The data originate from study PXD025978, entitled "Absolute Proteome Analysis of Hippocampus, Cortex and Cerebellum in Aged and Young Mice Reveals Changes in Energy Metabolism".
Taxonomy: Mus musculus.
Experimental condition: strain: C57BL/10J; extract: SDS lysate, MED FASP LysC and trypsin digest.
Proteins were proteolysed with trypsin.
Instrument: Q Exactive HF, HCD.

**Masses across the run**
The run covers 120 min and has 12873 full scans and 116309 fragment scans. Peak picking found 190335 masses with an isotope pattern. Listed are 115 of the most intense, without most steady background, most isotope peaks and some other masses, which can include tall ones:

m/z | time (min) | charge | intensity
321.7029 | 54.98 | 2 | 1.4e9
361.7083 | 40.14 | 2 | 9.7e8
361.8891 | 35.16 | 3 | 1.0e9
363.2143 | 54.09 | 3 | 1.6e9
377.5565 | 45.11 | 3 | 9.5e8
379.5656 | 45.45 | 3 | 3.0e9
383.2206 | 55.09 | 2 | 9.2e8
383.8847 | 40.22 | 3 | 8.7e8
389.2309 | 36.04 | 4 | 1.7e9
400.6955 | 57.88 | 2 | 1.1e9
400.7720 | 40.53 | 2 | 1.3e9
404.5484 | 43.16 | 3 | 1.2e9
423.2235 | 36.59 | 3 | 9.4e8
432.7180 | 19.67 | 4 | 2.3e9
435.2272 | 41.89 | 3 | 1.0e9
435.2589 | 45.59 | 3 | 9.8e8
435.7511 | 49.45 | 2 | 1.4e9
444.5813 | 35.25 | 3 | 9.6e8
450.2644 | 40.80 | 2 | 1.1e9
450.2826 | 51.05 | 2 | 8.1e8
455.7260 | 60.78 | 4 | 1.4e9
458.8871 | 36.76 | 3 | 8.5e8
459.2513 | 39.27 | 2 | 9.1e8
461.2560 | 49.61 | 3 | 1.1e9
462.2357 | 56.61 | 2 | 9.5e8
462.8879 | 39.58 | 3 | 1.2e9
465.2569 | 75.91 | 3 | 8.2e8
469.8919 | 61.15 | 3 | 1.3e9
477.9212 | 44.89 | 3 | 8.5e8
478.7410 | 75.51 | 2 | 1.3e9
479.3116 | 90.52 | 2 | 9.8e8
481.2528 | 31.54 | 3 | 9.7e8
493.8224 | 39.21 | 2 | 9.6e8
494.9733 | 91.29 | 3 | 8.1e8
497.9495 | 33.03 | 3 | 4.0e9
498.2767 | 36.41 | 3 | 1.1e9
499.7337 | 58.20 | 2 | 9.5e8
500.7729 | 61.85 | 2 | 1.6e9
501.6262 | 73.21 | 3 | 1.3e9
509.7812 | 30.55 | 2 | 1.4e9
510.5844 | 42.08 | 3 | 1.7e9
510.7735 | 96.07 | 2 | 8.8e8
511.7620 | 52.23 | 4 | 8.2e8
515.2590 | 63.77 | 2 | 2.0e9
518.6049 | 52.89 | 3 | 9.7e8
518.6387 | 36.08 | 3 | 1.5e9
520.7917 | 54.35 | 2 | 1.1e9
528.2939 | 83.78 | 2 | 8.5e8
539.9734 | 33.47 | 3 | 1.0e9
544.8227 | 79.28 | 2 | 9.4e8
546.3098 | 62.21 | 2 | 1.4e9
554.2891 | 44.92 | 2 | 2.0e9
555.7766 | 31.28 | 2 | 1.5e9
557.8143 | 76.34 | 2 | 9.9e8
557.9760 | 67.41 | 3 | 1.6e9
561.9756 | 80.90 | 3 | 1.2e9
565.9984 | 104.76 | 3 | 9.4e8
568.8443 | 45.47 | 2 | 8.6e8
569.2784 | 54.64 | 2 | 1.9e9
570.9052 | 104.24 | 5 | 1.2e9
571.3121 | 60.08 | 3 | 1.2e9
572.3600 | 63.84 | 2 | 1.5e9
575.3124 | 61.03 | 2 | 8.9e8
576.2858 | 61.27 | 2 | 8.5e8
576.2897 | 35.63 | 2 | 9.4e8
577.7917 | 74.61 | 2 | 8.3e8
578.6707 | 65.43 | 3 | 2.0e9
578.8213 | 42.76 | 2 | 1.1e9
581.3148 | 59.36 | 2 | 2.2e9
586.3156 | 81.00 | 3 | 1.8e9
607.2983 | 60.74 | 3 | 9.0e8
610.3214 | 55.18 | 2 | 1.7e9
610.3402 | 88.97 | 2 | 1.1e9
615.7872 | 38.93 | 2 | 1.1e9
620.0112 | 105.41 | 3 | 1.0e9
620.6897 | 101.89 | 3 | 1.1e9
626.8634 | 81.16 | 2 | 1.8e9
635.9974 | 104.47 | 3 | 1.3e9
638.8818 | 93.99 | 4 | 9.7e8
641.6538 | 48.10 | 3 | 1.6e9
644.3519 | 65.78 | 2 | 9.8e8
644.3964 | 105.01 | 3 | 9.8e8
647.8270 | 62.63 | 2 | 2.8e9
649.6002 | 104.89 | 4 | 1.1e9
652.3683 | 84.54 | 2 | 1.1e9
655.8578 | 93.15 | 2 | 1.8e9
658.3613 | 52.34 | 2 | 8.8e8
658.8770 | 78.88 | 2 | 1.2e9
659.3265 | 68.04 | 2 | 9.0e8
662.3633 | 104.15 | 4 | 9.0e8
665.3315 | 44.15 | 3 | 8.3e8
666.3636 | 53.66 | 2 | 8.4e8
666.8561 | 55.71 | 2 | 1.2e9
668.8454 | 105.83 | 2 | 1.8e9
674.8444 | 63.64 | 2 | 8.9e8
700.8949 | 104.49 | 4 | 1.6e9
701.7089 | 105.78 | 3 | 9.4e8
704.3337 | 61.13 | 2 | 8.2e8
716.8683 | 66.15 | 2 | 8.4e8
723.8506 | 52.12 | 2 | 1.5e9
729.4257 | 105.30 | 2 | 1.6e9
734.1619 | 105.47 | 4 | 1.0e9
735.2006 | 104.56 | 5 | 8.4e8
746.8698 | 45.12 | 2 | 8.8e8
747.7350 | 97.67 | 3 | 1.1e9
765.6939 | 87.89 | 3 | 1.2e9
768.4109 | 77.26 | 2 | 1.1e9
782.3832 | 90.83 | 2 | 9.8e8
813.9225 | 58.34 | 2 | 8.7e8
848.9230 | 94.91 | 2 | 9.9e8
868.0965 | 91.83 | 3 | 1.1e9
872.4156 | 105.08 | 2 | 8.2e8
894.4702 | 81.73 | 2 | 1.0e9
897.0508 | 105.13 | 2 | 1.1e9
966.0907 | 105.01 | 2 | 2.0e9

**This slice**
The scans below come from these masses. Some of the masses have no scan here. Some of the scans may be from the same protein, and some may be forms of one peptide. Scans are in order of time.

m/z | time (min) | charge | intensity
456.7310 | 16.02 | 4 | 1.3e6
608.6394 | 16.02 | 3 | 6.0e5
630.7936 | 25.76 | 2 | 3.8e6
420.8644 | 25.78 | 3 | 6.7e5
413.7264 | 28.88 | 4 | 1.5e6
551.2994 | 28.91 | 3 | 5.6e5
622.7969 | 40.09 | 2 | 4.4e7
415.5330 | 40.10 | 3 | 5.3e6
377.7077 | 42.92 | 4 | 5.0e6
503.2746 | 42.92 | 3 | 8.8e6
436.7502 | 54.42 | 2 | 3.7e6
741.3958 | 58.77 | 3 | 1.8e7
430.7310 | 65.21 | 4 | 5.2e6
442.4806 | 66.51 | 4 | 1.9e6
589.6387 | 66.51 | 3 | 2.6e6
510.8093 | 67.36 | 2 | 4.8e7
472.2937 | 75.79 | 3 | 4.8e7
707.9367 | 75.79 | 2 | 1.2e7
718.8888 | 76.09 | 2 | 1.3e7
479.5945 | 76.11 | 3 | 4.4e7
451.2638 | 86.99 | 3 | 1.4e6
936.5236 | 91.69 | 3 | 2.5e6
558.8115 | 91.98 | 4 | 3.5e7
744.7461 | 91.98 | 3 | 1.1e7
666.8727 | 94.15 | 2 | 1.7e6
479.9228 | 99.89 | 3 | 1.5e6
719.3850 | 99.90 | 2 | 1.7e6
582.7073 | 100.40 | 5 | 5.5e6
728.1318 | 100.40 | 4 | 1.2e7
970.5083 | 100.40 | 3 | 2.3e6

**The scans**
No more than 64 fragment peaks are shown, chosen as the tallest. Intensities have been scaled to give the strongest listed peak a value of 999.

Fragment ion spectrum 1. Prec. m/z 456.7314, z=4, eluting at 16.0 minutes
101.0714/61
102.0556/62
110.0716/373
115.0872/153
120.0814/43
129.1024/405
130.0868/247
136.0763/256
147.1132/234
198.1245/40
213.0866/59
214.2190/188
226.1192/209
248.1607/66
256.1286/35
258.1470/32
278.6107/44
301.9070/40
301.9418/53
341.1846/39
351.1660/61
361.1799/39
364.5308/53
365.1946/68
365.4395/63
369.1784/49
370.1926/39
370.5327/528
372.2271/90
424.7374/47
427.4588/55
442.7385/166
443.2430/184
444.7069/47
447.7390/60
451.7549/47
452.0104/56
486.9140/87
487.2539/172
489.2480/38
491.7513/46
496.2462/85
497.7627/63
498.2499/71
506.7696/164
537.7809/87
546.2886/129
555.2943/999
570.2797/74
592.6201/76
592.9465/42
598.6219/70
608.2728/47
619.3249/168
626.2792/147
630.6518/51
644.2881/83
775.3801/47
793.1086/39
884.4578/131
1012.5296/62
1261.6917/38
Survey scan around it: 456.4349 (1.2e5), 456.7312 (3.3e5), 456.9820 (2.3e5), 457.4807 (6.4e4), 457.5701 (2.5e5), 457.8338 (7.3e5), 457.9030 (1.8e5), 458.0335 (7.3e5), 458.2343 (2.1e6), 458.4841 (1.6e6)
Assignments: 101.0714: immonium Q | 102.0556: a_1 | 110.0716: immonium H | 129.1024: y_1-H2O | 130.0868: y_1-NH3 | 147.1132: y_1 | 198.1245: int PQ-CO | 226.1192: int PQ | 248.1607: y_2 | 258.1470: a_3 | 369.1784: b_4-H2O | 370.5327: y_10(3+) | 442.7385: y_8(2+) | 443.2430: y_8(2+) iso1 | 497.7627: y_9-H2O(2+) | 498.2499: y_9-NH3(2+) | 506.7696: y_9(2+) | 546.2886: y_10-H2O(2+) | 555.2943: y_10(2+) | 619.3249: y_12(2+) | 626.2792: b_7-H2O | 644.2881: b_7 | 1012.5296: y_9
Ranked matches: {"EGVTEAGAPQGGQRTHTK": "90%"}

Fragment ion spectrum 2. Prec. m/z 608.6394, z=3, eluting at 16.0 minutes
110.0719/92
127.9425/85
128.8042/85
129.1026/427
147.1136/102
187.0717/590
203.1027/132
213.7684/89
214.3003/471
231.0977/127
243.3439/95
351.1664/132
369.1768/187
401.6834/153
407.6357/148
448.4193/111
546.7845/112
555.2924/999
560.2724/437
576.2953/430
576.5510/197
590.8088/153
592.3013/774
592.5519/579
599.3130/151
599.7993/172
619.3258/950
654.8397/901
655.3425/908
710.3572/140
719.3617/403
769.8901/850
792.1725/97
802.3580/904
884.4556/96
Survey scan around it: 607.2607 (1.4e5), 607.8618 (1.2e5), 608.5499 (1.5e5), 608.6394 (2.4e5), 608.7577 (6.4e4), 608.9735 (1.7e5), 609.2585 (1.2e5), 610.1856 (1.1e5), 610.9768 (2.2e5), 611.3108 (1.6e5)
The same neutral mass as scan 1, in a different charge state and at about the same time. Shared peaks include that scan's y_1, y_10(2+) and y_12(2+).
Assignments: 110.0719: immonium H | 129.1026: y_1-H2O | 147.1136: y_1 | 187.0717: b_2 | 203.1027: int TE-CO | 231.0977: int TE | 369.1768: b_4-H2O | 546.7845: y_10-NH3(2+) | 555.2924: y_10(2+) | 590.8088: y_11(2+) | 619.3258: y_12(2+) | 654.8397: y_13(2+) | 655.3425: y_13(2+) iso1 | 710.3572: y_14-H2O(2+) | 719.3617: y_14(2+) | 769.8901: y_15(2+) | 884.4556: y_8
Ranked matches: {"EGVTEAGAPQGGQRTHTK": "99%"}

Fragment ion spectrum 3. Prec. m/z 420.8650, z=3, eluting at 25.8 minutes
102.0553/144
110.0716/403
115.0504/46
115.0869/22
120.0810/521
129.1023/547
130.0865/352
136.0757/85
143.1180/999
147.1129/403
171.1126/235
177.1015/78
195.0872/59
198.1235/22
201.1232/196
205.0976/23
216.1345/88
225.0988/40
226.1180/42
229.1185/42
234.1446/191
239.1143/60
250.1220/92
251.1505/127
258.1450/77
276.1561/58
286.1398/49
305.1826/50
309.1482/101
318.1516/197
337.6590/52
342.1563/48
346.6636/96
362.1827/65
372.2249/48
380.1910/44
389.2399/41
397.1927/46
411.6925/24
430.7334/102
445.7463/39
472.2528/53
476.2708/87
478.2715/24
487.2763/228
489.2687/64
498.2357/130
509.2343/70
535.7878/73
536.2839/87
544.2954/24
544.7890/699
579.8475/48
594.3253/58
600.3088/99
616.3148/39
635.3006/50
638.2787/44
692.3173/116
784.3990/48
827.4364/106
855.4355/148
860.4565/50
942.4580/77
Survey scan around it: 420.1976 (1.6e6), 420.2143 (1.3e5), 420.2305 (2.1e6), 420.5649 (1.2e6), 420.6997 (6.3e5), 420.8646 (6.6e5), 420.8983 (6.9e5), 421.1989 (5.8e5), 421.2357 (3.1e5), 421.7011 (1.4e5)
Assignments: 102.0553: immonium E | 110.0716: immonium H | 129.1023: y_1-H2O | 130.0865: y_1-NH3 | 147.1129: y_1 | 251.1505: b_2 | 258.1450: y_2-H2O | 276.1561: y_2 | 362.1827: b_3-H2O | 380.1910: b_3 | 389.2399: y_3 | 476.2708: y_4 | 509.2343: b_4 | 638.2787: b_5
Ranked matches: {"HLEEEM(ox)SLEK": "99%"}
Probably mixed in: FGHTFCK (2+), giving 205.0976: b_2 | 250.1220: y_2 | 342.1563: b_3 | 397.1927: y_3 | 498.2357: y_4 | 635.3006: y_5 | 692.3173: y_6

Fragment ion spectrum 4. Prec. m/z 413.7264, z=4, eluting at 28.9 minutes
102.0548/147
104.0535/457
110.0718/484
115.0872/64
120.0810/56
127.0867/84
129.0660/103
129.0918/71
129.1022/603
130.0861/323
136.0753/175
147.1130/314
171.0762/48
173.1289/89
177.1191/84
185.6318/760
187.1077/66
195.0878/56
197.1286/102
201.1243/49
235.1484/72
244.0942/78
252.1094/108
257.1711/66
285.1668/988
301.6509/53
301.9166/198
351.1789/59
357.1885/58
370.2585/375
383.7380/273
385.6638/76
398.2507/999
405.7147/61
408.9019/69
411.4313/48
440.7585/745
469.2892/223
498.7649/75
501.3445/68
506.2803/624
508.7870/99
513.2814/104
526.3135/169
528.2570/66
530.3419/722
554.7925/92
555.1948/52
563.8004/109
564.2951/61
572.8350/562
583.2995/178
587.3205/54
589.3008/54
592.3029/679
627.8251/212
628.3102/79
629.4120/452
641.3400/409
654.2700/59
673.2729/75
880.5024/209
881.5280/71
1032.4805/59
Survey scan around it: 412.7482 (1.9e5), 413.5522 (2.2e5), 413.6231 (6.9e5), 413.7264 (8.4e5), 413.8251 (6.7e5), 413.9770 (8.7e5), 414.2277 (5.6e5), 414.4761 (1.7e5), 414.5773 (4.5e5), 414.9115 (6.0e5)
Assignments: 104.0535: immonium M | 110.0718: immonium H | 129.0660: int AG | 129.1022: y_1-H2O | 130.0861: y_1-NH3 | 147.1130: y_1 | 187.1077: y_2-NH3 | 195.0878: int GH | 235.1484: b_4(2+) | 244.0942: int AGD | 252.1094: int GGH | 257.1711: a_2 | 285.1668: b_2 | 351.1789: int GGHV | 370.2585: a_3 | 383.7380: y_7(2+) | 398.2507: b_3 | 440.7585: y_9(2+) | 469.2892: b_4 | 506.2803: y_10(2+) | 526.3135: b_5 | 530.3419: y_5 | 554.7925: y_11-H2O(2+) | 563.8004: y_11(2+) | 583.2995: y_12-H2O(2+) | 592.3029: y_12(2+) | 627.8251: y_13(2+) | 629.4120: y_6 | 641.3400: b_6 | 880.5024: y_9
Ranked matches: {"RQIAGDMGGHVGIRGK": "99%"}

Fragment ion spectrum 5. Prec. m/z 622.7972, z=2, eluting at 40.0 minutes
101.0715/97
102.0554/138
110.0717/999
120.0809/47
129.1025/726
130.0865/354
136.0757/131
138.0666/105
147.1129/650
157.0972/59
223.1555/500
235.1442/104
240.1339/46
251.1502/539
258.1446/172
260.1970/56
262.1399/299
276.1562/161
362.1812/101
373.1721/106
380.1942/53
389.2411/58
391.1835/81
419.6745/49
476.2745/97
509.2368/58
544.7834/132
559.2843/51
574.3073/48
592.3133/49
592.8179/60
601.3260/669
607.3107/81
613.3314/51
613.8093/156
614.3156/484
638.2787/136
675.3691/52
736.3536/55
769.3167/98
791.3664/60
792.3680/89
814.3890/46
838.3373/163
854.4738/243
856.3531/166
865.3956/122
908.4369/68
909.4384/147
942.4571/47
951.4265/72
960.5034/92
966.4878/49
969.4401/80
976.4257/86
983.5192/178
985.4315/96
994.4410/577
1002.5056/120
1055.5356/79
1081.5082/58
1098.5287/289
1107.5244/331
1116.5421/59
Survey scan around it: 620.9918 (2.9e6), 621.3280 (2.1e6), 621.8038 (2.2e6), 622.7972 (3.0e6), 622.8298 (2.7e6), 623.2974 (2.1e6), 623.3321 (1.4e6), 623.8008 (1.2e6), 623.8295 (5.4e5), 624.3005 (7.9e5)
Relative to scan 3, this peptide measures about 15.99 Da lighter. Recurring here: that scan's b_2, b_3, b_4, b_5, y_1, y_2, y_3 and y_4.
Assignments: 102.0554: immonium E | 110.0717: immonium H | 129.1025: y_1-H2O | 130.0865: y_1-NH3 | 147.1129: y_1 | 223.1555: a_2 | 251.1502: b_2 | 258.1446: y_2-H2O | 276.1562: y_2 | 362.1812: b_3-H2O | 380.1942: b_3 | 389.2411: y_3 | 419.6745: b_7-H2O(2+) | 476.2745: y_4 | 509.2368: b_4 | 607.3107: y_5 | 638.2787: b_5 | 736.3536: y_6 | 769.3167: b_6 | 838.3373: b_7-H2O | 856.3531: b_7 | 865.3956: y_7 | 951.4265: b_8-H2O | 969.4401: b_8 | 976.4257: y_8-H2O | 994.4410: y_8 | 1107.5244: y_9
Ranked matches: {"HLEEEMSLEK": "99%"}

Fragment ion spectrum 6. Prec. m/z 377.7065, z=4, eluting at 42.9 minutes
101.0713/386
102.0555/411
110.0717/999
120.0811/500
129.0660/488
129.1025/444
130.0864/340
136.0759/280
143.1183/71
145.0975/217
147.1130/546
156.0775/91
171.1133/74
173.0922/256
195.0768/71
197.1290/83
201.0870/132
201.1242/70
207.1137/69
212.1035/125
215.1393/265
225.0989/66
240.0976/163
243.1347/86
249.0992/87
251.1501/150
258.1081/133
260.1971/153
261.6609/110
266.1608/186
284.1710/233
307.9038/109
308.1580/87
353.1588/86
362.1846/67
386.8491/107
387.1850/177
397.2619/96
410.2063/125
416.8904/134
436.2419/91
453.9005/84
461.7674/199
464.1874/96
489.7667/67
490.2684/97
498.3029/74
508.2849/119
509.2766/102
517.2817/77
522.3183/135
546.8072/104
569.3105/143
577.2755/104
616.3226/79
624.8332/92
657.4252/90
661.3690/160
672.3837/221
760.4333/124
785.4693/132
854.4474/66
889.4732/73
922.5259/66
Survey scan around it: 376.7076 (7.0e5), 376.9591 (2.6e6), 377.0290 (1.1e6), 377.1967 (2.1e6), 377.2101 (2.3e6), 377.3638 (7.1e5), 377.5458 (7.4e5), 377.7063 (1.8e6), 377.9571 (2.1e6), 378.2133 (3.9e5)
Assignments: 101.0713: immonium Q | 102.0555: immonium E | 110.0717: immonium H | 120.0811: immonium F | 129.1025: y_1-H2O | 130.0864: y_1-NH3 | 147.1130: y_1 | 215.1393: a_2 | 243.1347: b_2 | 266.1608: y_2-H2O | 284.1710: y_2 | 353.1588: int SQH | 397.2619: y_3 | 410.2063: b_7-NH3(2+) | 461.7674: y_7(2+) | 508.2849: y_4-NH3 | 517.2817: y_8-NH3(2+) | 569.3105: y_9(2+) | 624.8332: y_10-NH3(2+) | 672.3837: y_5 | 785.4693: y_6 | 922.5259: y_7
Ranked matches: {"IEQSQHLFQIHK": "99%"}
Probably mixed in: LGAEVYHTLK (3+), giving 171.1133: b_2 | 260.1971: y_2 | 498.3029: y_4 | 661.3690: y_5 | 760.4333: y_6 | 889.4732: y_7

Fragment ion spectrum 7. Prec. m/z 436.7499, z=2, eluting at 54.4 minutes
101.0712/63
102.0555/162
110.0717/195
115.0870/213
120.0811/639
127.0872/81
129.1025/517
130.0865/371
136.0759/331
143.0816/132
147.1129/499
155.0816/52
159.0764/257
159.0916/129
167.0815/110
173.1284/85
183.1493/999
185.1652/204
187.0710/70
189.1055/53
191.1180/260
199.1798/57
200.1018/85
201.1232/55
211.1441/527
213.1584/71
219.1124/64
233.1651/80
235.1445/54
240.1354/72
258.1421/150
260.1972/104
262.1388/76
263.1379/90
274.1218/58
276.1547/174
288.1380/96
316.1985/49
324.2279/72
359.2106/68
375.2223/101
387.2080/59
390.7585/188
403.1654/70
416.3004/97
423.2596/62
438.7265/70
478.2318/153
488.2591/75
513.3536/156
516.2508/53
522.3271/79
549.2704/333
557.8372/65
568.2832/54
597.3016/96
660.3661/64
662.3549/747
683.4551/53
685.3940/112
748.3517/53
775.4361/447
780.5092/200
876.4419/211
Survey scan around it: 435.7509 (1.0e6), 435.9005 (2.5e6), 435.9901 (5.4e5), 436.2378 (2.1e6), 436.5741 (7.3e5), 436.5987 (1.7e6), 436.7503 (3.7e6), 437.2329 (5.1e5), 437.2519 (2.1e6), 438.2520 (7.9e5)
Assignments: 102.0555: immonium E | 129.1025: y_1-H2O | 130.0865: y_1-NH3 | 147.1129: y_1 | 183.1493: a_2 | 211.1441: b_2 | 258.1421: y_2-H2O | 274.1218: int ACV | 276.1547: y_2 | 288.1380: int IAC | 324.2279: b_3 | 375.2223: y_3 | 387.2080: int IACV | 403.1654: int ACVE | 478.2318: y_4 | 549.2704: y_5 | 662.3549: y_6 | 775.4361: y_7
Ranked matches: {"PLIACVEK": "99%"}

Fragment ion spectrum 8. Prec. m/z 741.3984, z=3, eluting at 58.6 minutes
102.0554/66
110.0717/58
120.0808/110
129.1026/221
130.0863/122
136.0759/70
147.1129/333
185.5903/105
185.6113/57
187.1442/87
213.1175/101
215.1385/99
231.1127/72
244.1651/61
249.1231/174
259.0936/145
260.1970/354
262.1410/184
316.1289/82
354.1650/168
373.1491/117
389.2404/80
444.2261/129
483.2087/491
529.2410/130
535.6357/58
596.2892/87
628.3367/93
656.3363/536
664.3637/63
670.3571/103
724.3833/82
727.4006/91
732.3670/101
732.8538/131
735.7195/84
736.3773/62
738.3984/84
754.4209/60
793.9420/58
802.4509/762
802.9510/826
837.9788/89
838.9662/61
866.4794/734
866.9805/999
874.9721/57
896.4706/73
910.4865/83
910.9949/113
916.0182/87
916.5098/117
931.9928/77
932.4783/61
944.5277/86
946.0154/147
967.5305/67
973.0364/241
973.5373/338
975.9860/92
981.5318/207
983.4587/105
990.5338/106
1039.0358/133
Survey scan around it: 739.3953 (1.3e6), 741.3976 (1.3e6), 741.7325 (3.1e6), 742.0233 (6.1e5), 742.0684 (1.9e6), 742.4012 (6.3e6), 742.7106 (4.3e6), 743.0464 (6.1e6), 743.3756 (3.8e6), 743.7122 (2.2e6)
Assignments: 102.0554: a_1 | 120.0808: immonium F | 129.1026: y_1-H2O | 130.0863: y_1-NH3 | 147.1129: y_1 | 244.1651: y_2 | 249.1231: a_2 | 316.1289: b_3-H2O | 373.1491: b_4-H2O | 529.2410: b_6-H2O | 793.9420: y_15-NH3(2+) | 802.4509: y_15(2+) | 802.9510: y_15(2+) iso1 | 837.9788: y_16(2+) | 866.4794: y_17(2+) | 866.9805: y_17(2+) iso1 | 916.0182: y_18(2+) | 944.5277: y_19(2+) | 973.0364: y_20(2+) | 973.5373: y_20(2+) iso1
Ranked matches: {"EFGGVGAPPSPGVARREIEAPK selected as M+1": "90%"}

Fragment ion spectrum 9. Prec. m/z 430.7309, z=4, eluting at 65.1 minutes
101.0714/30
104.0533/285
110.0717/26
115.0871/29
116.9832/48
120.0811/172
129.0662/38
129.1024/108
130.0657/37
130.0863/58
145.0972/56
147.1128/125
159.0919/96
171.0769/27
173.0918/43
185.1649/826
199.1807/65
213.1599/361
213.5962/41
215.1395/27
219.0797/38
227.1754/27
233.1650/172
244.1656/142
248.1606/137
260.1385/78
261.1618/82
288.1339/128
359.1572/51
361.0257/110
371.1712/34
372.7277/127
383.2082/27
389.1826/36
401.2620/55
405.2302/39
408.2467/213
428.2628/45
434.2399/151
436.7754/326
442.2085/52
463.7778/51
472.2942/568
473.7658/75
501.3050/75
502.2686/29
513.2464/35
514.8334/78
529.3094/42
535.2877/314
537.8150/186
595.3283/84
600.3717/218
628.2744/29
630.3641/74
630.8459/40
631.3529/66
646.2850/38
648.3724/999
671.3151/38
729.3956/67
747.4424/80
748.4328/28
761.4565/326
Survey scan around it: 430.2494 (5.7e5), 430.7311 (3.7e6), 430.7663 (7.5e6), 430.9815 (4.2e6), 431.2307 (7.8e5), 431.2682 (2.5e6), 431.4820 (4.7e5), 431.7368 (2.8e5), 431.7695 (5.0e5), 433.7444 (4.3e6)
Assignments: 101.0714: immonium Q | 104.0533: immonium M | 129.1024: y_1-H2O | 130.0863: y_1-NH3 | 147.1128: y_1 | 159.0919: immonium W | 260.1385: a_2 | 288.1339: b_2 | 359.1572: int TAAD | 371.1712: b_3-H2O | 389.1826: b_3 | 428.2628: y_7-NH3(2+) | 436.7754: y_7(2+) | 442.2085: b_4-H2O | 463.7778: y_8-NH3(2+) | 472.2942: y_8(2+) | 513.2464: b_5-H2O | 537.8150: y_9(2+) | 595.3283: y_10(2+) | 628.2744: b_6-H2O | 630.8459: y_11(2+) | 646.2850: b_6
Ranked matches: {"TWTAADMAAQITRRK": "99%"}

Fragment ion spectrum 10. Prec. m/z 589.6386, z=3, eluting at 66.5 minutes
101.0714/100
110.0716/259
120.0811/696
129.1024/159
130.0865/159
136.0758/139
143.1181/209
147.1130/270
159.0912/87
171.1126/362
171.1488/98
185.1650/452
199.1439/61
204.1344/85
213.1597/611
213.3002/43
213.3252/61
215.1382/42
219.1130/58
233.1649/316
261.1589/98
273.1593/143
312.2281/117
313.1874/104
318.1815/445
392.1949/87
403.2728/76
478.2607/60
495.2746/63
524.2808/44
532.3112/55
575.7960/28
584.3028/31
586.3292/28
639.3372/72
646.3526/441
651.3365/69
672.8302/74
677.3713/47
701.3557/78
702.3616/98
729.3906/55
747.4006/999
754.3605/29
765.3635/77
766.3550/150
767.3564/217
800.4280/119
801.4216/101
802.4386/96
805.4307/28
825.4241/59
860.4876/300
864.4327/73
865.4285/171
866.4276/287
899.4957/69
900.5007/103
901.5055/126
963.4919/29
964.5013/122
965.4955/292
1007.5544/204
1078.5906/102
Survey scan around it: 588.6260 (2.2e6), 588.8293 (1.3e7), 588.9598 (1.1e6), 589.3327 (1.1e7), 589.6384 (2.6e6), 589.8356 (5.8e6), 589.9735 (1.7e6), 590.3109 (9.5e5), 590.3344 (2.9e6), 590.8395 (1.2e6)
Assignments: 101.0714: immonium Q | 110.0716: immonium H | 129.1024: y_1-H2O | 130.0865: y_1-NH3 | 136.0758: immonium Y | 147.1130: y_1 | 159.0912: immonium W | 639.3372: y_5 | 672.8302: b_12(2+) | 677.3713: b_7 | 754.3605: b_13(2+) | 805.4307: b_8 | 825.4241: y_6
Ranked matches: {"GGQHALLQHWSEYIK": "90%"}
Probably mixed in: VAFITGGGTGLGK (2+), giving 171.1126: b_2 | 204.1344: y_2 | 318.1815: b_3 | 532.3112: b_5 | 646.3526: y_8 | 747.4006: y_9 | 860.4876: y_10 | 1007.5544: y_11 | 1078.5906: y_12

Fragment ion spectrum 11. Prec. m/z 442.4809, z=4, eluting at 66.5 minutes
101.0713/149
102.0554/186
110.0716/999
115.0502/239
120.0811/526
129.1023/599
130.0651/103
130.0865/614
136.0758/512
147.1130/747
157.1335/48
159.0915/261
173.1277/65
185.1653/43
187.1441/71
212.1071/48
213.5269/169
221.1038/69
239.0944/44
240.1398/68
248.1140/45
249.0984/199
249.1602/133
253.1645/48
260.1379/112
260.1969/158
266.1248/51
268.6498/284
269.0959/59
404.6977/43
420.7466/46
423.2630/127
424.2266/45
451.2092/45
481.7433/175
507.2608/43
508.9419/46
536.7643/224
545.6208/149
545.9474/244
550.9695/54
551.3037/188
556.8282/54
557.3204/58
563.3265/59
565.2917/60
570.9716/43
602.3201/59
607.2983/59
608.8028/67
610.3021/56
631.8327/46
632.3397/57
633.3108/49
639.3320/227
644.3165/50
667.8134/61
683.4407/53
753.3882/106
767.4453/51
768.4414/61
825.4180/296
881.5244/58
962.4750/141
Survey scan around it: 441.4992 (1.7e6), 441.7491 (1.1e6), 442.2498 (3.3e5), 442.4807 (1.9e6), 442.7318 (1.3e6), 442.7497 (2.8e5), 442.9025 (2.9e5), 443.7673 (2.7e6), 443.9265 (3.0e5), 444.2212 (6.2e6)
The same neutral mass as scan 10, at another charge and at about the same time. Recurring here: scan 10's y_1, y_5 and y_6.
Assignments: 101.0713: immonium Q | 102.0554: immonium E | 110.0716: immonium H | 115.0502: b_2 | 129.1023: y_1-H2O | 130.0865: y_1-NH3 | 136.0758: immonium Y | 147.1130: y_1 | 159.0915: immonium W | 260.1969: y_2 | 266.1248: int QH | 404.6977: y_6-NH3(2+) | 423.2630: y_3 | 451.2092: b_5 | 481.7433: y_7(2+) | 508.9419: y_12(3+) | 536.7643: y_8-H2O(2+) | 565.2917: int LQHW | 602.3201: y_9(2+) | 639.3320: y_5 | 825.4180: y_6 | 962.4750: y_7
Ranked matches: {"GGQHALLQHWSEYIK": "99%"}

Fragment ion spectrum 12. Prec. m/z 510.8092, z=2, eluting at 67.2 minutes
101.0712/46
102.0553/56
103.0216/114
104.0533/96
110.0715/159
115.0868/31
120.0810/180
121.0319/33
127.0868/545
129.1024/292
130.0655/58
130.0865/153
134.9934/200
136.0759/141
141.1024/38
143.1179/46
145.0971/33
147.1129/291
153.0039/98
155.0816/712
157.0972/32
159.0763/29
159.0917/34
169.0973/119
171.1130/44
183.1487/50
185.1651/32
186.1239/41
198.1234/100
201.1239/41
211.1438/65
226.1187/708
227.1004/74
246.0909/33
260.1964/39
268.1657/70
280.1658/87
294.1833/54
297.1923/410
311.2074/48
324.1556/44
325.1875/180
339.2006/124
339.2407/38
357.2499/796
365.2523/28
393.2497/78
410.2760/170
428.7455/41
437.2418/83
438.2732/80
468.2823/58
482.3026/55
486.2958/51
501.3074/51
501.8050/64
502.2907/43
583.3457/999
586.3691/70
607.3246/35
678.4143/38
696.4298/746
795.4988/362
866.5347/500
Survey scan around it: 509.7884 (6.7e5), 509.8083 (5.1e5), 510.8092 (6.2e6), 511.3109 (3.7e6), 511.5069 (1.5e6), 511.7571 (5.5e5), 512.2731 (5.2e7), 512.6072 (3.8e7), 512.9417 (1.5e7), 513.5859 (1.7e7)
Assignments: 102.0553: immonium E | 127.0868: a_2 | 129.1024: y_1-H2O | 130.0865: y_1-NH3 | 141.1024: int PA-CO | 143.1179: int AV-CO | 147.1129: y_1 | 155.0816: b_2 | 169.0973: int PA | 171.1130: int AV | 183.1487: int LP-CO | 198.1234: a_3 | 211.1438: int LP | 226.1187: b_3 | 260.1964: y_2 | 268.1657: int PAV | 297.1923: a_4 | 324.1556: int PEP | 325.1875: b_4 | 339.2407: y_3-H2O | 357.2499: y_3 | 410.2760: a_5 | 437.2418: int LPEP | 438.2732: b_5 | 468.2823: y_4-H2O | 482.3026: y_9(2+) | 486.2958: y_4 | 501.8050: p-H2O(2+) | 502.2907: p-NH3(2+) | 583.3457: y_5 | 678.4143: y_6-H2O | 696.4298: y_6 | 795.4988: y_7 | 866.5347: y_8
Ranked matches: {"GPAVLPEPLK": "99%"}

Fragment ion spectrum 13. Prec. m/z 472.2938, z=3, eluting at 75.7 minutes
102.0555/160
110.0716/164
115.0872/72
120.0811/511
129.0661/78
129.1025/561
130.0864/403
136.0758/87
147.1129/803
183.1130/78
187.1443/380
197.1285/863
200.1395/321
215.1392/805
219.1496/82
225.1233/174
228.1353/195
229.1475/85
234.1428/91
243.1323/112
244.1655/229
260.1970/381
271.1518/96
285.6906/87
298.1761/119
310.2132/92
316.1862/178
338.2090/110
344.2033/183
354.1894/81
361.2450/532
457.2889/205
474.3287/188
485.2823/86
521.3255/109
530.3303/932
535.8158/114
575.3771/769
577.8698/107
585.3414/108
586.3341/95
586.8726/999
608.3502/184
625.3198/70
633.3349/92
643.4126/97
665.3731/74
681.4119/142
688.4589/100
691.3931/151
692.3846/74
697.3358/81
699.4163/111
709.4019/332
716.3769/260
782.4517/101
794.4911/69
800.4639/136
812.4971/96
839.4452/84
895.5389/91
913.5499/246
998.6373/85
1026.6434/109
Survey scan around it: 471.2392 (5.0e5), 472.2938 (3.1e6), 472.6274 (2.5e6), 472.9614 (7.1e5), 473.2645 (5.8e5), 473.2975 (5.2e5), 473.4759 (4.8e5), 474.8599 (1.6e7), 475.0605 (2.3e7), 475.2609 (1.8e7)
Assignments: 102.0555: a_1 | 129.1025: y_1-H2O | 130.0864: y_1-NH3 | 147.1129: y_1 | 200.1395: int LN-CO | 215.1392: a_2 | 225.1233: b_2-H2O | 228.1353: int LN | 243.1323: b_2 | 260.1970: y_2 | 271.1518: int NR | 298.1761: int TIT-H2O | 316.1862: int TIT | 338.2090: b_3-H2O | 361.2450: y_3 | 474.3287: y_4 | 485.2823: int LNRT | 521.3255: y_9-H2O(2+) | 530.3303: y_9(2+) | 575.3771: y_5 | 577.8698: y_10-H2O(2+) | 586.8726: y_10(2+) | 608.3502: b_5-H2O | 643.4126: y_11(2+) | 688.4589: y_6 | 709.4019: b_6-H2O
Ranked matches: {"ELLNRTITITLK": "99%"}

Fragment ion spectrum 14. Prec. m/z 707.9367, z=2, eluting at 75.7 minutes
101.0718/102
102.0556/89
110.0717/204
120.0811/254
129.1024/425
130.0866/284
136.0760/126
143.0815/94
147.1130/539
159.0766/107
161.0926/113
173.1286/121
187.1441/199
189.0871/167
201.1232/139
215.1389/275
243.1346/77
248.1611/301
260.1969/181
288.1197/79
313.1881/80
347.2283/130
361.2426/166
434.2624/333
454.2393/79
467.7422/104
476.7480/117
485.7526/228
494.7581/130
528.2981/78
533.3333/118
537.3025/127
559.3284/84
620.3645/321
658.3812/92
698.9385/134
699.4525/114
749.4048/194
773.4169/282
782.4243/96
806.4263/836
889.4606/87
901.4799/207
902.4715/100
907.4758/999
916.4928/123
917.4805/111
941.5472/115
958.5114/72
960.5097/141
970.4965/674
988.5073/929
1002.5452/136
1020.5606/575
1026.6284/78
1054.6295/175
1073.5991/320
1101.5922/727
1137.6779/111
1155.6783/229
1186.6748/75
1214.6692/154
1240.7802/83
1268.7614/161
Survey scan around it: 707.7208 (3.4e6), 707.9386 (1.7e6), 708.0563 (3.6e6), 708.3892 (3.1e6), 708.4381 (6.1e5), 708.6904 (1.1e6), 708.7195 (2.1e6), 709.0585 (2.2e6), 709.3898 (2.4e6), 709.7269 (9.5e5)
Same neutral mass as scan 13, in a different charge state and at about the same time. Recurring here: scan 13's b_2, y_1, y_2 and y_3.
Assignments: 102.0556: a_1 | 129.1024: y_1-H2O | 130.0866: y_1-NH3 | 147.1130: y_1 | 215.1389: a_2 | 243.1346: b_2 | 260.1969: y_2 | 361.2426: y_3 | 698.9385: p-H2O(2+) | 941.5472: b_8 | 1026.6284: a_9 | 1054.6295: b_9 | 1137.6779: b_10-H2O | 1155.6783: b_10 | 1268.7614: b_11
Ranked matches: {"ELLNRTITITLK": "90%"}
Probably mixed in: STTLRVDQSILTGESVSVTK (3+), giving 189.0871: b_2 | 248.1611: y_2 | 347.2283: y_3 | 434.2624: y_4 | 533.3333: y_5 | 620.3645: y_6 | 749.4048: y_7 | 773.4169: b_7 | 806.4263: y_8 | 901.4799: b_8 | 907.4758: y_9 | 988.5073: b_9 | 1020.5606: y_10 | 1101.5922: b_10 | 1214.6692: b_11

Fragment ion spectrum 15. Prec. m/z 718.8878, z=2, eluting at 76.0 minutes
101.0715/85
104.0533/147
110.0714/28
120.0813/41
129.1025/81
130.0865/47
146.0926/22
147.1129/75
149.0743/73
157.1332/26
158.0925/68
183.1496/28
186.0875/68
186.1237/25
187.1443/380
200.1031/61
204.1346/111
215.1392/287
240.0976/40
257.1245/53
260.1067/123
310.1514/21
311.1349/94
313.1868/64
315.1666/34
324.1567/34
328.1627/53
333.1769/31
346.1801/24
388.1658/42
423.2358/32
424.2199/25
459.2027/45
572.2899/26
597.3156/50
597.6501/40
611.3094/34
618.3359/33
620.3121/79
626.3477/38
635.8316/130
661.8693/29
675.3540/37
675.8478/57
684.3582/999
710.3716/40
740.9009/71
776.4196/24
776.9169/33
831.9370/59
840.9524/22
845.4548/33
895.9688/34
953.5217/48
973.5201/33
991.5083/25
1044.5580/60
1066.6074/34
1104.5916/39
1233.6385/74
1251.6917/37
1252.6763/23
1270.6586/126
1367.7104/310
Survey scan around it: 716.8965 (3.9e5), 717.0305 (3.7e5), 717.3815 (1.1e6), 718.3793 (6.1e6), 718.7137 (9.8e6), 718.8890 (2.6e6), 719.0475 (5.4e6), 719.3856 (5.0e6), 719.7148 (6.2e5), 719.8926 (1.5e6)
Assignments: 101.0715: immonium Q | 120.0813: immonium F | 129.1025: y_1-H2O | 130.0865: y_1-NH3 | 147.1129: y_1 | 158.0925: a_2 | 186.0875: b_2 | 186.1237: y_2-H2O | 204.1346: y_2 | 315.1666: y_3-H2O | 333.1769: y_3 | 626.3477: y_11(2+) | 661.8693: y_12(2+) | 710.3716: p-NH3(2+) | 953.5217: y_8 | 991.5083: b_9 | 1066.6074: y_9 | 1104.5916: b_10 | 1233.6385: b_11 | 1251.6917: y_11
Ranked matches: {"NAGQIFRGFLEGK": "99%"}
Probably mixed in: TLMQQALPPEAQQVRWEK (3+), giving 215.1392: b_2 | 346.1801: b_3 | 618.3359: y_4 | 973.5201: y_7 | 1044.5580: y_8 | 1270.6586: y_10 | 1367.7104: y_11

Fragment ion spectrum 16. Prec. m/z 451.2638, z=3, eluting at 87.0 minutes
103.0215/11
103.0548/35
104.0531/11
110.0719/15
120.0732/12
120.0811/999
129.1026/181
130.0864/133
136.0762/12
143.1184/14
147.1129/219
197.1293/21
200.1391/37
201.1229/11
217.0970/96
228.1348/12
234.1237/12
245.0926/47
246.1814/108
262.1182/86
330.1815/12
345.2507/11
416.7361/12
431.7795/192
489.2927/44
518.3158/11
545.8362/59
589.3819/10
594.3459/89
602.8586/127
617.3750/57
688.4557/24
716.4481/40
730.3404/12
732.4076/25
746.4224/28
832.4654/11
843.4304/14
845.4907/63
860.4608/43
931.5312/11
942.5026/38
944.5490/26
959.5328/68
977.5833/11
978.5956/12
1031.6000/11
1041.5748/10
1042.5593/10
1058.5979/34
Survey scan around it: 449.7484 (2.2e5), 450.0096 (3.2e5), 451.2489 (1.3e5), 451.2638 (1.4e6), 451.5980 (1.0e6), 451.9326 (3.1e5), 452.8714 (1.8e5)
Assignments: 120.0811: immonium F | 129.1026: y_1-H2O | 130.0864: y_1-NH3 | 147.1129: y_1 | 200.1391: int NL-CO | 228.1348: int NL | 234.1237: a_2 | 245.0926: b_2-NH3 | 246.1814: y_2 | 262.1182: b_2 | 345.2507: y_3 | 431.7795: y_7(2+) | 489.2927: y_8(2+) | 545.8362: y_9(2+) | 594.3459: y_10-NH3(2+) | 602.8586: y_10(2+) | 977.5833: y_8
Ranked matches: {"FNLDTRFLVVK": "99%"}

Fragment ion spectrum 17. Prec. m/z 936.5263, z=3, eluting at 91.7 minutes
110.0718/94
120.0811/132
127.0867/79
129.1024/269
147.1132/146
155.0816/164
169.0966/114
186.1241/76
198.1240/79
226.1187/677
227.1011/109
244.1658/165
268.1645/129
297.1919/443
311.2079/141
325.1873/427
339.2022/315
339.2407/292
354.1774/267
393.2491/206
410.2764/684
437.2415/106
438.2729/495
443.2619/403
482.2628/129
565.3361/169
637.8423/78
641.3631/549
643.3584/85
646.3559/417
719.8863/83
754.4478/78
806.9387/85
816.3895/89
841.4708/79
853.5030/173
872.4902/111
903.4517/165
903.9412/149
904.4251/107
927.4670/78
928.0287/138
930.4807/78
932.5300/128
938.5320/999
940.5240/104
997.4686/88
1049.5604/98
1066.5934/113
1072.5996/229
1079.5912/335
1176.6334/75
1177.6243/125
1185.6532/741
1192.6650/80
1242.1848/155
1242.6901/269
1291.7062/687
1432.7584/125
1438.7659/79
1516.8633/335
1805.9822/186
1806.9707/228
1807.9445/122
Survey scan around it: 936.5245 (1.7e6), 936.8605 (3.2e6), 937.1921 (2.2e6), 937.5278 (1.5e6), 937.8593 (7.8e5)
Relative to scan 12, this peptide measures about 1786.95 Da heavier. Recurring here: that scan's b_2, b_3, b_4, b_5 and y_1.
Assignments: 120.0811: immonium F | 127.0867: a_2 | 129.1024: y_1-H2O | 147.1132: y_1 | 155.0816: b_2 | 169.0966: int PA | 198.1240: a_3 | 226.1187: b_3 | 227.1011: int PE | 268.1645: int PAV | 297.1919: a_4 | 325.1873: b_4 | 339.2407: int PLK | 354.1774: int PQQ | 410.2764: a_5 | 437.2415: int LPEP | 438.2729: b_5 | 443.2619: y_4 | 565.3361: int PEPLK | 637.8423: y_12-NH3(2+) | 641.3631: y_6 | 646.3559: y_12(2+) | 719.8863: y_13(2+) | 754.4478: y_7 | 841.4708: y_8 | 938.5320: y_9 | 1049.5604: y_10-NH3 | 1066.5934: y_10 | 1072.5996: y_20(2+) | 1176.6334: y_11-H2O | 1177.6243: y_11-NH3 | 1185.6532: y_22(2+) | 1242.1848: y_23(2+) | 1242.6901: y_23(2+) iso1 | 1291.7062: y_12 | 1438.7659: y_13 | 1516.8633: b_15
Ranked matches: {"GPAVLPEPLKPQAAFPQQPSLPTPAQK": "99%"}

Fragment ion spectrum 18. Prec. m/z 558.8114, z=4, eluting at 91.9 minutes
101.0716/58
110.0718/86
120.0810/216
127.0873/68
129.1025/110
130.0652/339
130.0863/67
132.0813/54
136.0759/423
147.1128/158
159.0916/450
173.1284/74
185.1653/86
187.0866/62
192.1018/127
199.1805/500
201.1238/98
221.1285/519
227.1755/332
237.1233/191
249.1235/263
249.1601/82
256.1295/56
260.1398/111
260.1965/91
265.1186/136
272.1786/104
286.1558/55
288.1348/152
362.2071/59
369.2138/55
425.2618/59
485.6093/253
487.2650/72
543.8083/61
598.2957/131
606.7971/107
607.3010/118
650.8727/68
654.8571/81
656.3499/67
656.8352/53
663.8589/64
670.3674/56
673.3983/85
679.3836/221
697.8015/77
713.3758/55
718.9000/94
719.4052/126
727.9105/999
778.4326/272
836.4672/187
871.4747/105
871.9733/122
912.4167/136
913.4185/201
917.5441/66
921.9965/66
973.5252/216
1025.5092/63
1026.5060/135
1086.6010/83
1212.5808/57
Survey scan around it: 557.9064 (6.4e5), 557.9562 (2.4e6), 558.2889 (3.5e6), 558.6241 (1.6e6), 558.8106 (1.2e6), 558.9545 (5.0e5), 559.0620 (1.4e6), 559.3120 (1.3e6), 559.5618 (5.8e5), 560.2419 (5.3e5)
Assignments: 110.0718: immonium H | 129.1025: y_1-H2O | 130.0863: y_1-NH3 | 136.0759: immonium Y | 147.1128: y_1 | 159.0916: immonium W | 199.1805: a_2 | 227.1755: b_2 | 237.1233: int YT-CO | 256.1295: int TPG | 260.1398: int TW-CO | 260.1965: y_2 | 265.1186: int YT | 288.1348: int TW | 369.2138: int PGTL | 485.6093: y_13(3+) | 487.2650: y_8(2+) | 543.8083: y_9(2+) | 650.8727: y_11(2+) | 673.3983: y_6 | 679.3836: y_12(2+) | 718.9000: y_13-H2O(2+) | 719.4052: y_13-H2O(2+) iso1 | 727.9105: y_13(2+) | 778.4326: y_14(2+) | 836.4672: y_7 | 871.4747: y_15(2+) | 871.9733: y_15(2+) iso1 | 921.9965: y_16(2+) | 973.5252: y_8 | 1086.6010: y_9
Ranked matches: {"ILYTWTPGTLLHYGRAELK": "99%"}

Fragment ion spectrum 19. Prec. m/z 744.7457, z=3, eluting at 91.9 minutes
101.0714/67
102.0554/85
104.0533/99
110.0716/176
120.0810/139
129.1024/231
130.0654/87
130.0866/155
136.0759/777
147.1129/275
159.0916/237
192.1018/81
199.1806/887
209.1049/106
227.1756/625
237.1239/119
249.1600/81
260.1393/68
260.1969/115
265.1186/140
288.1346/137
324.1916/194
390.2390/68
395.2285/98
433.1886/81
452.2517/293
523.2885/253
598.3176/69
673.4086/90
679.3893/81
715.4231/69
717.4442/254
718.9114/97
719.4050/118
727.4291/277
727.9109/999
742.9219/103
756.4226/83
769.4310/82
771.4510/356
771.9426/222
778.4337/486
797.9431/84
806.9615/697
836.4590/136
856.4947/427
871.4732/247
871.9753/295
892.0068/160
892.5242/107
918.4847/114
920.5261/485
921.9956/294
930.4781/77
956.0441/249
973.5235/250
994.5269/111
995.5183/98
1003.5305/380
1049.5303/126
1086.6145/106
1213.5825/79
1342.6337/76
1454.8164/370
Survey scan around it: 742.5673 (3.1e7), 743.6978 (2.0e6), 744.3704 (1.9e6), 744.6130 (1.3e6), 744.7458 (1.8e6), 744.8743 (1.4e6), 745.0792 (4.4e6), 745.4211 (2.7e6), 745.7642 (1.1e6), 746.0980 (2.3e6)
The same neutral mass as scan 18, at another charge and at about the same time. The peaks in common include scan 18's y_7, y_8, y_9, y_12(2+), y_13(2+), y_14(2+), y_15(2+) and y_16(2+).
Assignments: 102.0554: immonium E | 110.0716: immonium H | 129.1024: y_1-H2O | 130.0866: y_1-NH3 | 136.0759: immonium Y | 147.1129: y_1 | 159.0916: immonium W | 199.1806: a_2 | 227.1756: b_2 | 237.1239: int YT-CO | 260.1393: int TW-CO | 260.1969: y_2 | 265.1186: int YT | 288.1346: int TW | 390.2390: b_3 | 679.3893: y_12(2+) | 718.9114: y_13-H2O(2+) | 727.9109: y_13(2+) | 769.4310: y_14-H2O(2+) | 778.4337: y_14(2+) | 836.4590: y_7 | 871.4732: y_15(2+) | 871.9753: y_15(2+) iso1 | 921.9956: y_16(2+) | 973.5235: y_8 | 994.5269: y_17-H2O(2+) | 1003.5305: y_17(2+) | 1086.6145: y_9 | 1454.8164: y_13
Ranked matches: {"ILYTWTPGTLLHYGRAELK": "99%"}

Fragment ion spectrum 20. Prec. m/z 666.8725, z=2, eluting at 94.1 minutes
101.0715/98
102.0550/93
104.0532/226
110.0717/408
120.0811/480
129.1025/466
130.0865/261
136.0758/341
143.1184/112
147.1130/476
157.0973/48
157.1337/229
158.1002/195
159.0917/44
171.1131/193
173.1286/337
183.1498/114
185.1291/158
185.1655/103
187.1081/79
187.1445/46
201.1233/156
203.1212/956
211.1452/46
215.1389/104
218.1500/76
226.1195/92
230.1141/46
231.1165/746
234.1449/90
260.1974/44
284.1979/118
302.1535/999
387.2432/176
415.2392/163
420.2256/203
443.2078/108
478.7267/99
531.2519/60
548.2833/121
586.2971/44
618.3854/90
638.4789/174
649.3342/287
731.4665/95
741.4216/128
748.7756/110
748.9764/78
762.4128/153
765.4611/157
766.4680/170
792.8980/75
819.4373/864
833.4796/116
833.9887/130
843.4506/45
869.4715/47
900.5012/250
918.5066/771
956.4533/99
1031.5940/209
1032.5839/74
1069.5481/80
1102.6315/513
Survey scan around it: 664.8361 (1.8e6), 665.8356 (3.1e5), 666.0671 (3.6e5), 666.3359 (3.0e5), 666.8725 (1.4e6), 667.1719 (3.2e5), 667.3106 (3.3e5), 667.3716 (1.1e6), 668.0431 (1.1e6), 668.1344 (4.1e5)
Assignments: 101.0715: immonium Q | 104.0532: immonium M | 129.1025: y_1-H2O | 130.0865: y_1-NH3 | 143.1184: int VA-CO | 147.1130: y_1 | 157.0973: int VG | 157.1337: int AI-CO | 159.0917: immonium W | 171.1131: int VA | 185.1291: int AI | 187.1445: int LT-CO | 203.1212: a_2 | 215.1389: int LT | 230.1141: int TQ | 231.1165: b_2 | 234.1449: y_2 | 284.1979: int VAI | 302.1535: b_3 | 387.2432: a_4 | 415.2392: b_4 | 420.2256: y_3 | 531.2519: y_4-NH3 | 548.2833: y_4 | 649.3342: y_5 | 762.4128: y_6 | 819.4373: y_7 | 900.5012: y_8-H2O | 918.5066: y_8 | 1031.5940: y_9 | 1102.6315: y_10
Ranked matches: {"MVAIVGLTQWSK": "99%"}

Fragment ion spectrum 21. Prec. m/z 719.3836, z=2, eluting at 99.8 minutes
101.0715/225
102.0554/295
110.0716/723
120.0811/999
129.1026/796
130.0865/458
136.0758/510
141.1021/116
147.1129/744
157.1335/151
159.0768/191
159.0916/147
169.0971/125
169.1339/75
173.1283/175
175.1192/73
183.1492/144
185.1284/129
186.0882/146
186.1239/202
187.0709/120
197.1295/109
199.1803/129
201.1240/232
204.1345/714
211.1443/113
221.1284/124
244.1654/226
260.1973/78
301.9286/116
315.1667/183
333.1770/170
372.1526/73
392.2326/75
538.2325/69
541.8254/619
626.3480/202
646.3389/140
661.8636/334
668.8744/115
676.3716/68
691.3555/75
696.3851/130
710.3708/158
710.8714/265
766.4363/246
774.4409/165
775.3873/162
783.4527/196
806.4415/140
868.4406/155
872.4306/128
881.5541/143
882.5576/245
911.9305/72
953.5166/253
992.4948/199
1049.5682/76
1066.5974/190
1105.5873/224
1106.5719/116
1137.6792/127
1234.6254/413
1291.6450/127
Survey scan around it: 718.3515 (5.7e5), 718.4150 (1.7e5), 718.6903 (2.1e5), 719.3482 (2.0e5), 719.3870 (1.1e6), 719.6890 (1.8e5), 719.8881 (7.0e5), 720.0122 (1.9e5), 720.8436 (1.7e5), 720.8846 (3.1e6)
Relative to scan 15, this peptide measures about 0.99 Da heavier. Shared peaks include that scan's y_1, y_2, y_3, y_8, y_9, y_11(2+) and y_12(2+). Shifted by that mass: scan 15's b_9 to 992.4948, b_10 to 1105.5873, b_11 to 1234.6254.
Assignments: 101.0715: immonium Q | 102.0554: immonium E | 120.0811: immonium F | 129.1026: y_1-H2O | 130.0865: y_1-NH3 | 147.1129: y_1 | 159.0768: a_2 | 186.0882: int GQ | 186.1239: y_2-H2O | 187.0709: b_2 | 204.1345: y_2 | 315.1667: y_3-H2O | 333.1770: y_3 | 372.1526: b_4 | 626.3480: y_11(2+) | 661.8636: y_12(2+) | 710.3708: p-H2O(2+) | 710.8714: p-NH3(2+) | 806.4415: y_7 | 953.5166: y_8 | 992.4948: b_9 | 1049.5682: y_9-NH3 | 1066.5974: y_9 | 1105.5873: b_10 | 1234.6254: b_11 | 1291.6450: b_12
Ranked matches: {"N(deam)AGQIFRGFLEGK": "99%"}

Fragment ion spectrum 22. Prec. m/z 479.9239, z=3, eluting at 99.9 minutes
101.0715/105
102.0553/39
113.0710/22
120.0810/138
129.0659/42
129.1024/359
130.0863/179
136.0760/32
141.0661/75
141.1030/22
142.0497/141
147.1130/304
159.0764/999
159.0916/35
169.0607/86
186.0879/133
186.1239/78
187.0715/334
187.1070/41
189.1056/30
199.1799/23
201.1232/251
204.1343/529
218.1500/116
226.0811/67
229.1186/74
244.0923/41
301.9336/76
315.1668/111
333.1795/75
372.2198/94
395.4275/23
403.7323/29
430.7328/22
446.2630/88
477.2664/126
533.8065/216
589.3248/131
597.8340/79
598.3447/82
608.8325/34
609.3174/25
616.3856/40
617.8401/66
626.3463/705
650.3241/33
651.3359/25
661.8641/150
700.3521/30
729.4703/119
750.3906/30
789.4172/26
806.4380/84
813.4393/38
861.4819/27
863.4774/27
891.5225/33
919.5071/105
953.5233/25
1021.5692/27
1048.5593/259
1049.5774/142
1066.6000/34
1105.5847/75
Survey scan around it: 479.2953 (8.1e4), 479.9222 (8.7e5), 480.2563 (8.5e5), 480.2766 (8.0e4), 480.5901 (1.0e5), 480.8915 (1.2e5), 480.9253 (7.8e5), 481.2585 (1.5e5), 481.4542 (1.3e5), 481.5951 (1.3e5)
Same neutral mass as scan 21, in a different charge state and at about the same time. The peaks in common include that scan's y_1, y_2, y_3, y_7, y_8, y_9, y_11(2+) and y_12(2+).
Assignments: 101.0715: immonium Q | 102.0553: immonium E | 120.0810: immonium F | 129.0659: int AG | 129.1024: y_1-H2O | 130.0863: y_1-NH3 | 147.1130: y_1 | 159.0764: a_2 | 169.0607: b_2-H2O | 186.0879: int GQ | 186.1239: y_2-H2O | 187.0715: b_2 | 187.1070: y_2-NH3 | 204.1343: y_2 | 226.0811: b_3-H2O | 244.0923: b_3 | 315.1668: y_3-H2O | 333.1795: y_3 | 403.7323: y_7(2+) | 446.2630: y_4 | 477.2664: y_8(2+) | 533.8065: y_9(2+) | 589.3248: y_10-NH3(2+) | 597.8340: y_10(2+) | 617.8401: y_11-NH3(2+) | 626.3463: y_11(2+) | 661.8641: y_12(2+) | 789.4172: y_7-NH3 | 806.4380: y_7 | 953.5233: y_8 | 1049.5774: y_9-NH3 | 1066.6000: y_9 | 1105.5847: b_10
Ranked matches: {"N(deam)AGQIFRGFLEGK": "98%"}

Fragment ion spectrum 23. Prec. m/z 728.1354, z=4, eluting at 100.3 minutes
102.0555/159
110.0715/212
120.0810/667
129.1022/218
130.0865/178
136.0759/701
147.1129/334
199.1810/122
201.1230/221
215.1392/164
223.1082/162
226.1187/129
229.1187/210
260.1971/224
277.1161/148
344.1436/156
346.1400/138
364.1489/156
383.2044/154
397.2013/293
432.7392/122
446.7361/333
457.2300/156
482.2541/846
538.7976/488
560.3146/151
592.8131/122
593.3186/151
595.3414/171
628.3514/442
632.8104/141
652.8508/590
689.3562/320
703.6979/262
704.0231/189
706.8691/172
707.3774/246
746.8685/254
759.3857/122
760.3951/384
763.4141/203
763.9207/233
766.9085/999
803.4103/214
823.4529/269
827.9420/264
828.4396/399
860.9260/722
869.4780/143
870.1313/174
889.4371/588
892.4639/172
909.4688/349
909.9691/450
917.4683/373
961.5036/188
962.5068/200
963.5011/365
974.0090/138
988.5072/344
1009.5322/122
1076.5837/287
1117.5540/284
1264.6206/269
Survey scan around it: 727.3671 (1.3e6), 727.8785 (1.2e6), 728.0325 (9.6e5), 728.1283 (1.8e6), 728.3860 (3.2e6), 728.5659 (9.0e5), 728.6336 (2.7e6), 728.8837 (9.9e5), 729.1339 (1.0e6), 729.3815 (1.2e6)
Assignments: 102.0555: immonium E | 110.0715: immonium H | 120.0810: immonium F | 129.1022: y_1-H2O | 130.0865: y_1-NH3 | 147.1129: y_1 | 201.1230: int ID-CO | 229.1187: int ID | 277.1161: int FE | 344.1436: int DID | 397.2013: b_7(2+) | 446.7361: b_8(2+) | 457.2300: int IDID | 482.2541: b_9(2+) | 538.7976: b_10(2+) | 560.3146: y_4 | 595.3414: b_11(2+) | 632.8104: y_10(2+) | 652.8508: b_12(2+) | 689.3562: y_5 | 746.8685: y_12(2+) | 760.3951: y_6 | 766.9085: b_14(2+) | 803.4103: y_13(2+) | 823.4529: b_15(2+) | 860.9260: y_14(2+) | 869.4780: y_22(3+) | 889.4371: y_7 | 892.4639: b_8 | 917.4683: y_15(2+) | 961.5036: b_17(2+) | 963.5011: b_9 | 974.0090: y_16(2+) | 988.5072: y_8 | 1009.5322: y_17(2+) | 1076.5837: b_10 | 1117.5540: y_9 | 1264.6206: y_10
Ranked matches: {"TSDHRPVVALIDIDIFEVEAEERQK": "99%"}

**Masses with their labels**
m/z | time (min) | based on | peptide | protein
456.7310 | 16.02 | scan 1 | EGVTEAGAPQGGQRTHTK | a variant or close relative of Arfip1
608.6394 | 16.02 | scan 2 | EGVTEAGAPQGGQRTHTK | a variant or close relative of Arfip1
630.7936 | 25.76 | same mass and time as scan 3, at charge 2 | HLEEEM(ox)SLEK | Synj1
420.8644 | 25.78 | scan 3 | HLEEEM(ox)SLEK | Synj1
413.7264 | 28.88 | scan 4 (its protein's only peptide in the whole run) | RQIAGDMGGHVGIRGK | Tmem132a (rests on one peptide)
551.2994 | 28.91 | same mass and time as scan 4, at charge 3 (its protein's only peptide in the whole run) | RQIAGDMGGHVGIRGK | Tmem132a (rests on one peptide)
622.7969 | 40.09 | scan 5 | HLEEEMSLEK | Synj1
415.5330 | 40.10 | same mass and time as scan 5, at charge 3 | HLEEEMSLEK | Synj1
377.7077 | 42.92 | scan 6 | IEQSQHLFQIHK | Arfip1
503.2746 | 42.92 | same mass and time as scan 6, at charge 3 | IEQSQHLFQIHK | Arfip1
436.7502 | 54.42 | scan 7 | PLIACVEK | Cul4a
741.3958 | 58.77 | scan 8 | EFGGVGAPPSPGVARREIEAPK selected as M+1 | Synj1
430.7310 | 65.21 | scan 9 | TWTAADMAAQITRRK | H2-D1 (or a close relative)
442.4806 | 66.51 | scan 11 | GGQHALLQHWSEYIK | Cul4a
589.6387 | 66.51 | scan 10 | GGQHALLQHWSEYIK | Cul4a
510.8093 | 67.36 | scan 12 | GPAVLPEPLK | Synj1
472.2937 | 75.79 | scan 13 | ELLNRTITITLK | Synj1
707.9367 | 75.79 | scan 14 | ELLNRTITITLK | Synj1
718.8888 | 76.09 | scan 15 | NAGQIFRGFLEGK | Synj1
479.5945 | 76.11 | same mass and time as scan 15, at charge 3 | NAGQIFRGFLEGK | Synj1
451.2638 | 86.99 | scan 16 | FNLDTRFLVVK | Itga3
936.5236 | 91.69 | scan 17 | GPAVLPEPLKPQAAFPQQPSLPTPAQK | Synj1
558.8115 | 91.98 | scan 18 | ILYTWTPGTLLHYGRAELK | Synj1
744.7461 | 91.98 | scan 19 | ILYTWTPGTLLHYGRAELK | Synj1
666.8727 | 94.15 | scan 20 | MVAIVGLTQWSK | Rims3
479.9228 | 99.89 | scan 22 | N(deam)AGQIFRGFLEGK | Synj1
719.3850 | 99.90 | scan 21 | N(deam)AGQIFRGFLEGK | Synj1
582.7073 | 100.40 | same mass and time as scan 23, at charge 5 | TSDHRPVVALIDIDIFEVEAEERQK | Synj1
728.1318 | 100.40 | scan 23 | TSDHRPVVALIDIDIFEVEAEERQK | Synj1
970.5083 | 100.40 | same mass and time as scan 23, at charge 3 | TSDHRPVVALIDIDIFEVEAEERQK | Synj1

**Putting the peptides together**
- Scans 1, 2 and 6: 2 peptides of Arfaptin-1 (Arfip1, G5E8V9) or of its close relatives.
- Scans 3, 5, 8, 12, 13, 14, 15, 17, 18, 19, 21, 22 and 23: 8 peptides of Synaptojanin-1 (Synj1, Q8CHC4). These scans cover residues 765-777, 837-880, 958-969, 976-985, 1138-1159 and 1230-1256 of its 1574 residues.
- Scans 7, 10 and 11: 2 peptides of Cullin-4A (Cul4a, Q3TCH7). These scans cover residues 285-292 and 331-345 of its 759 residues.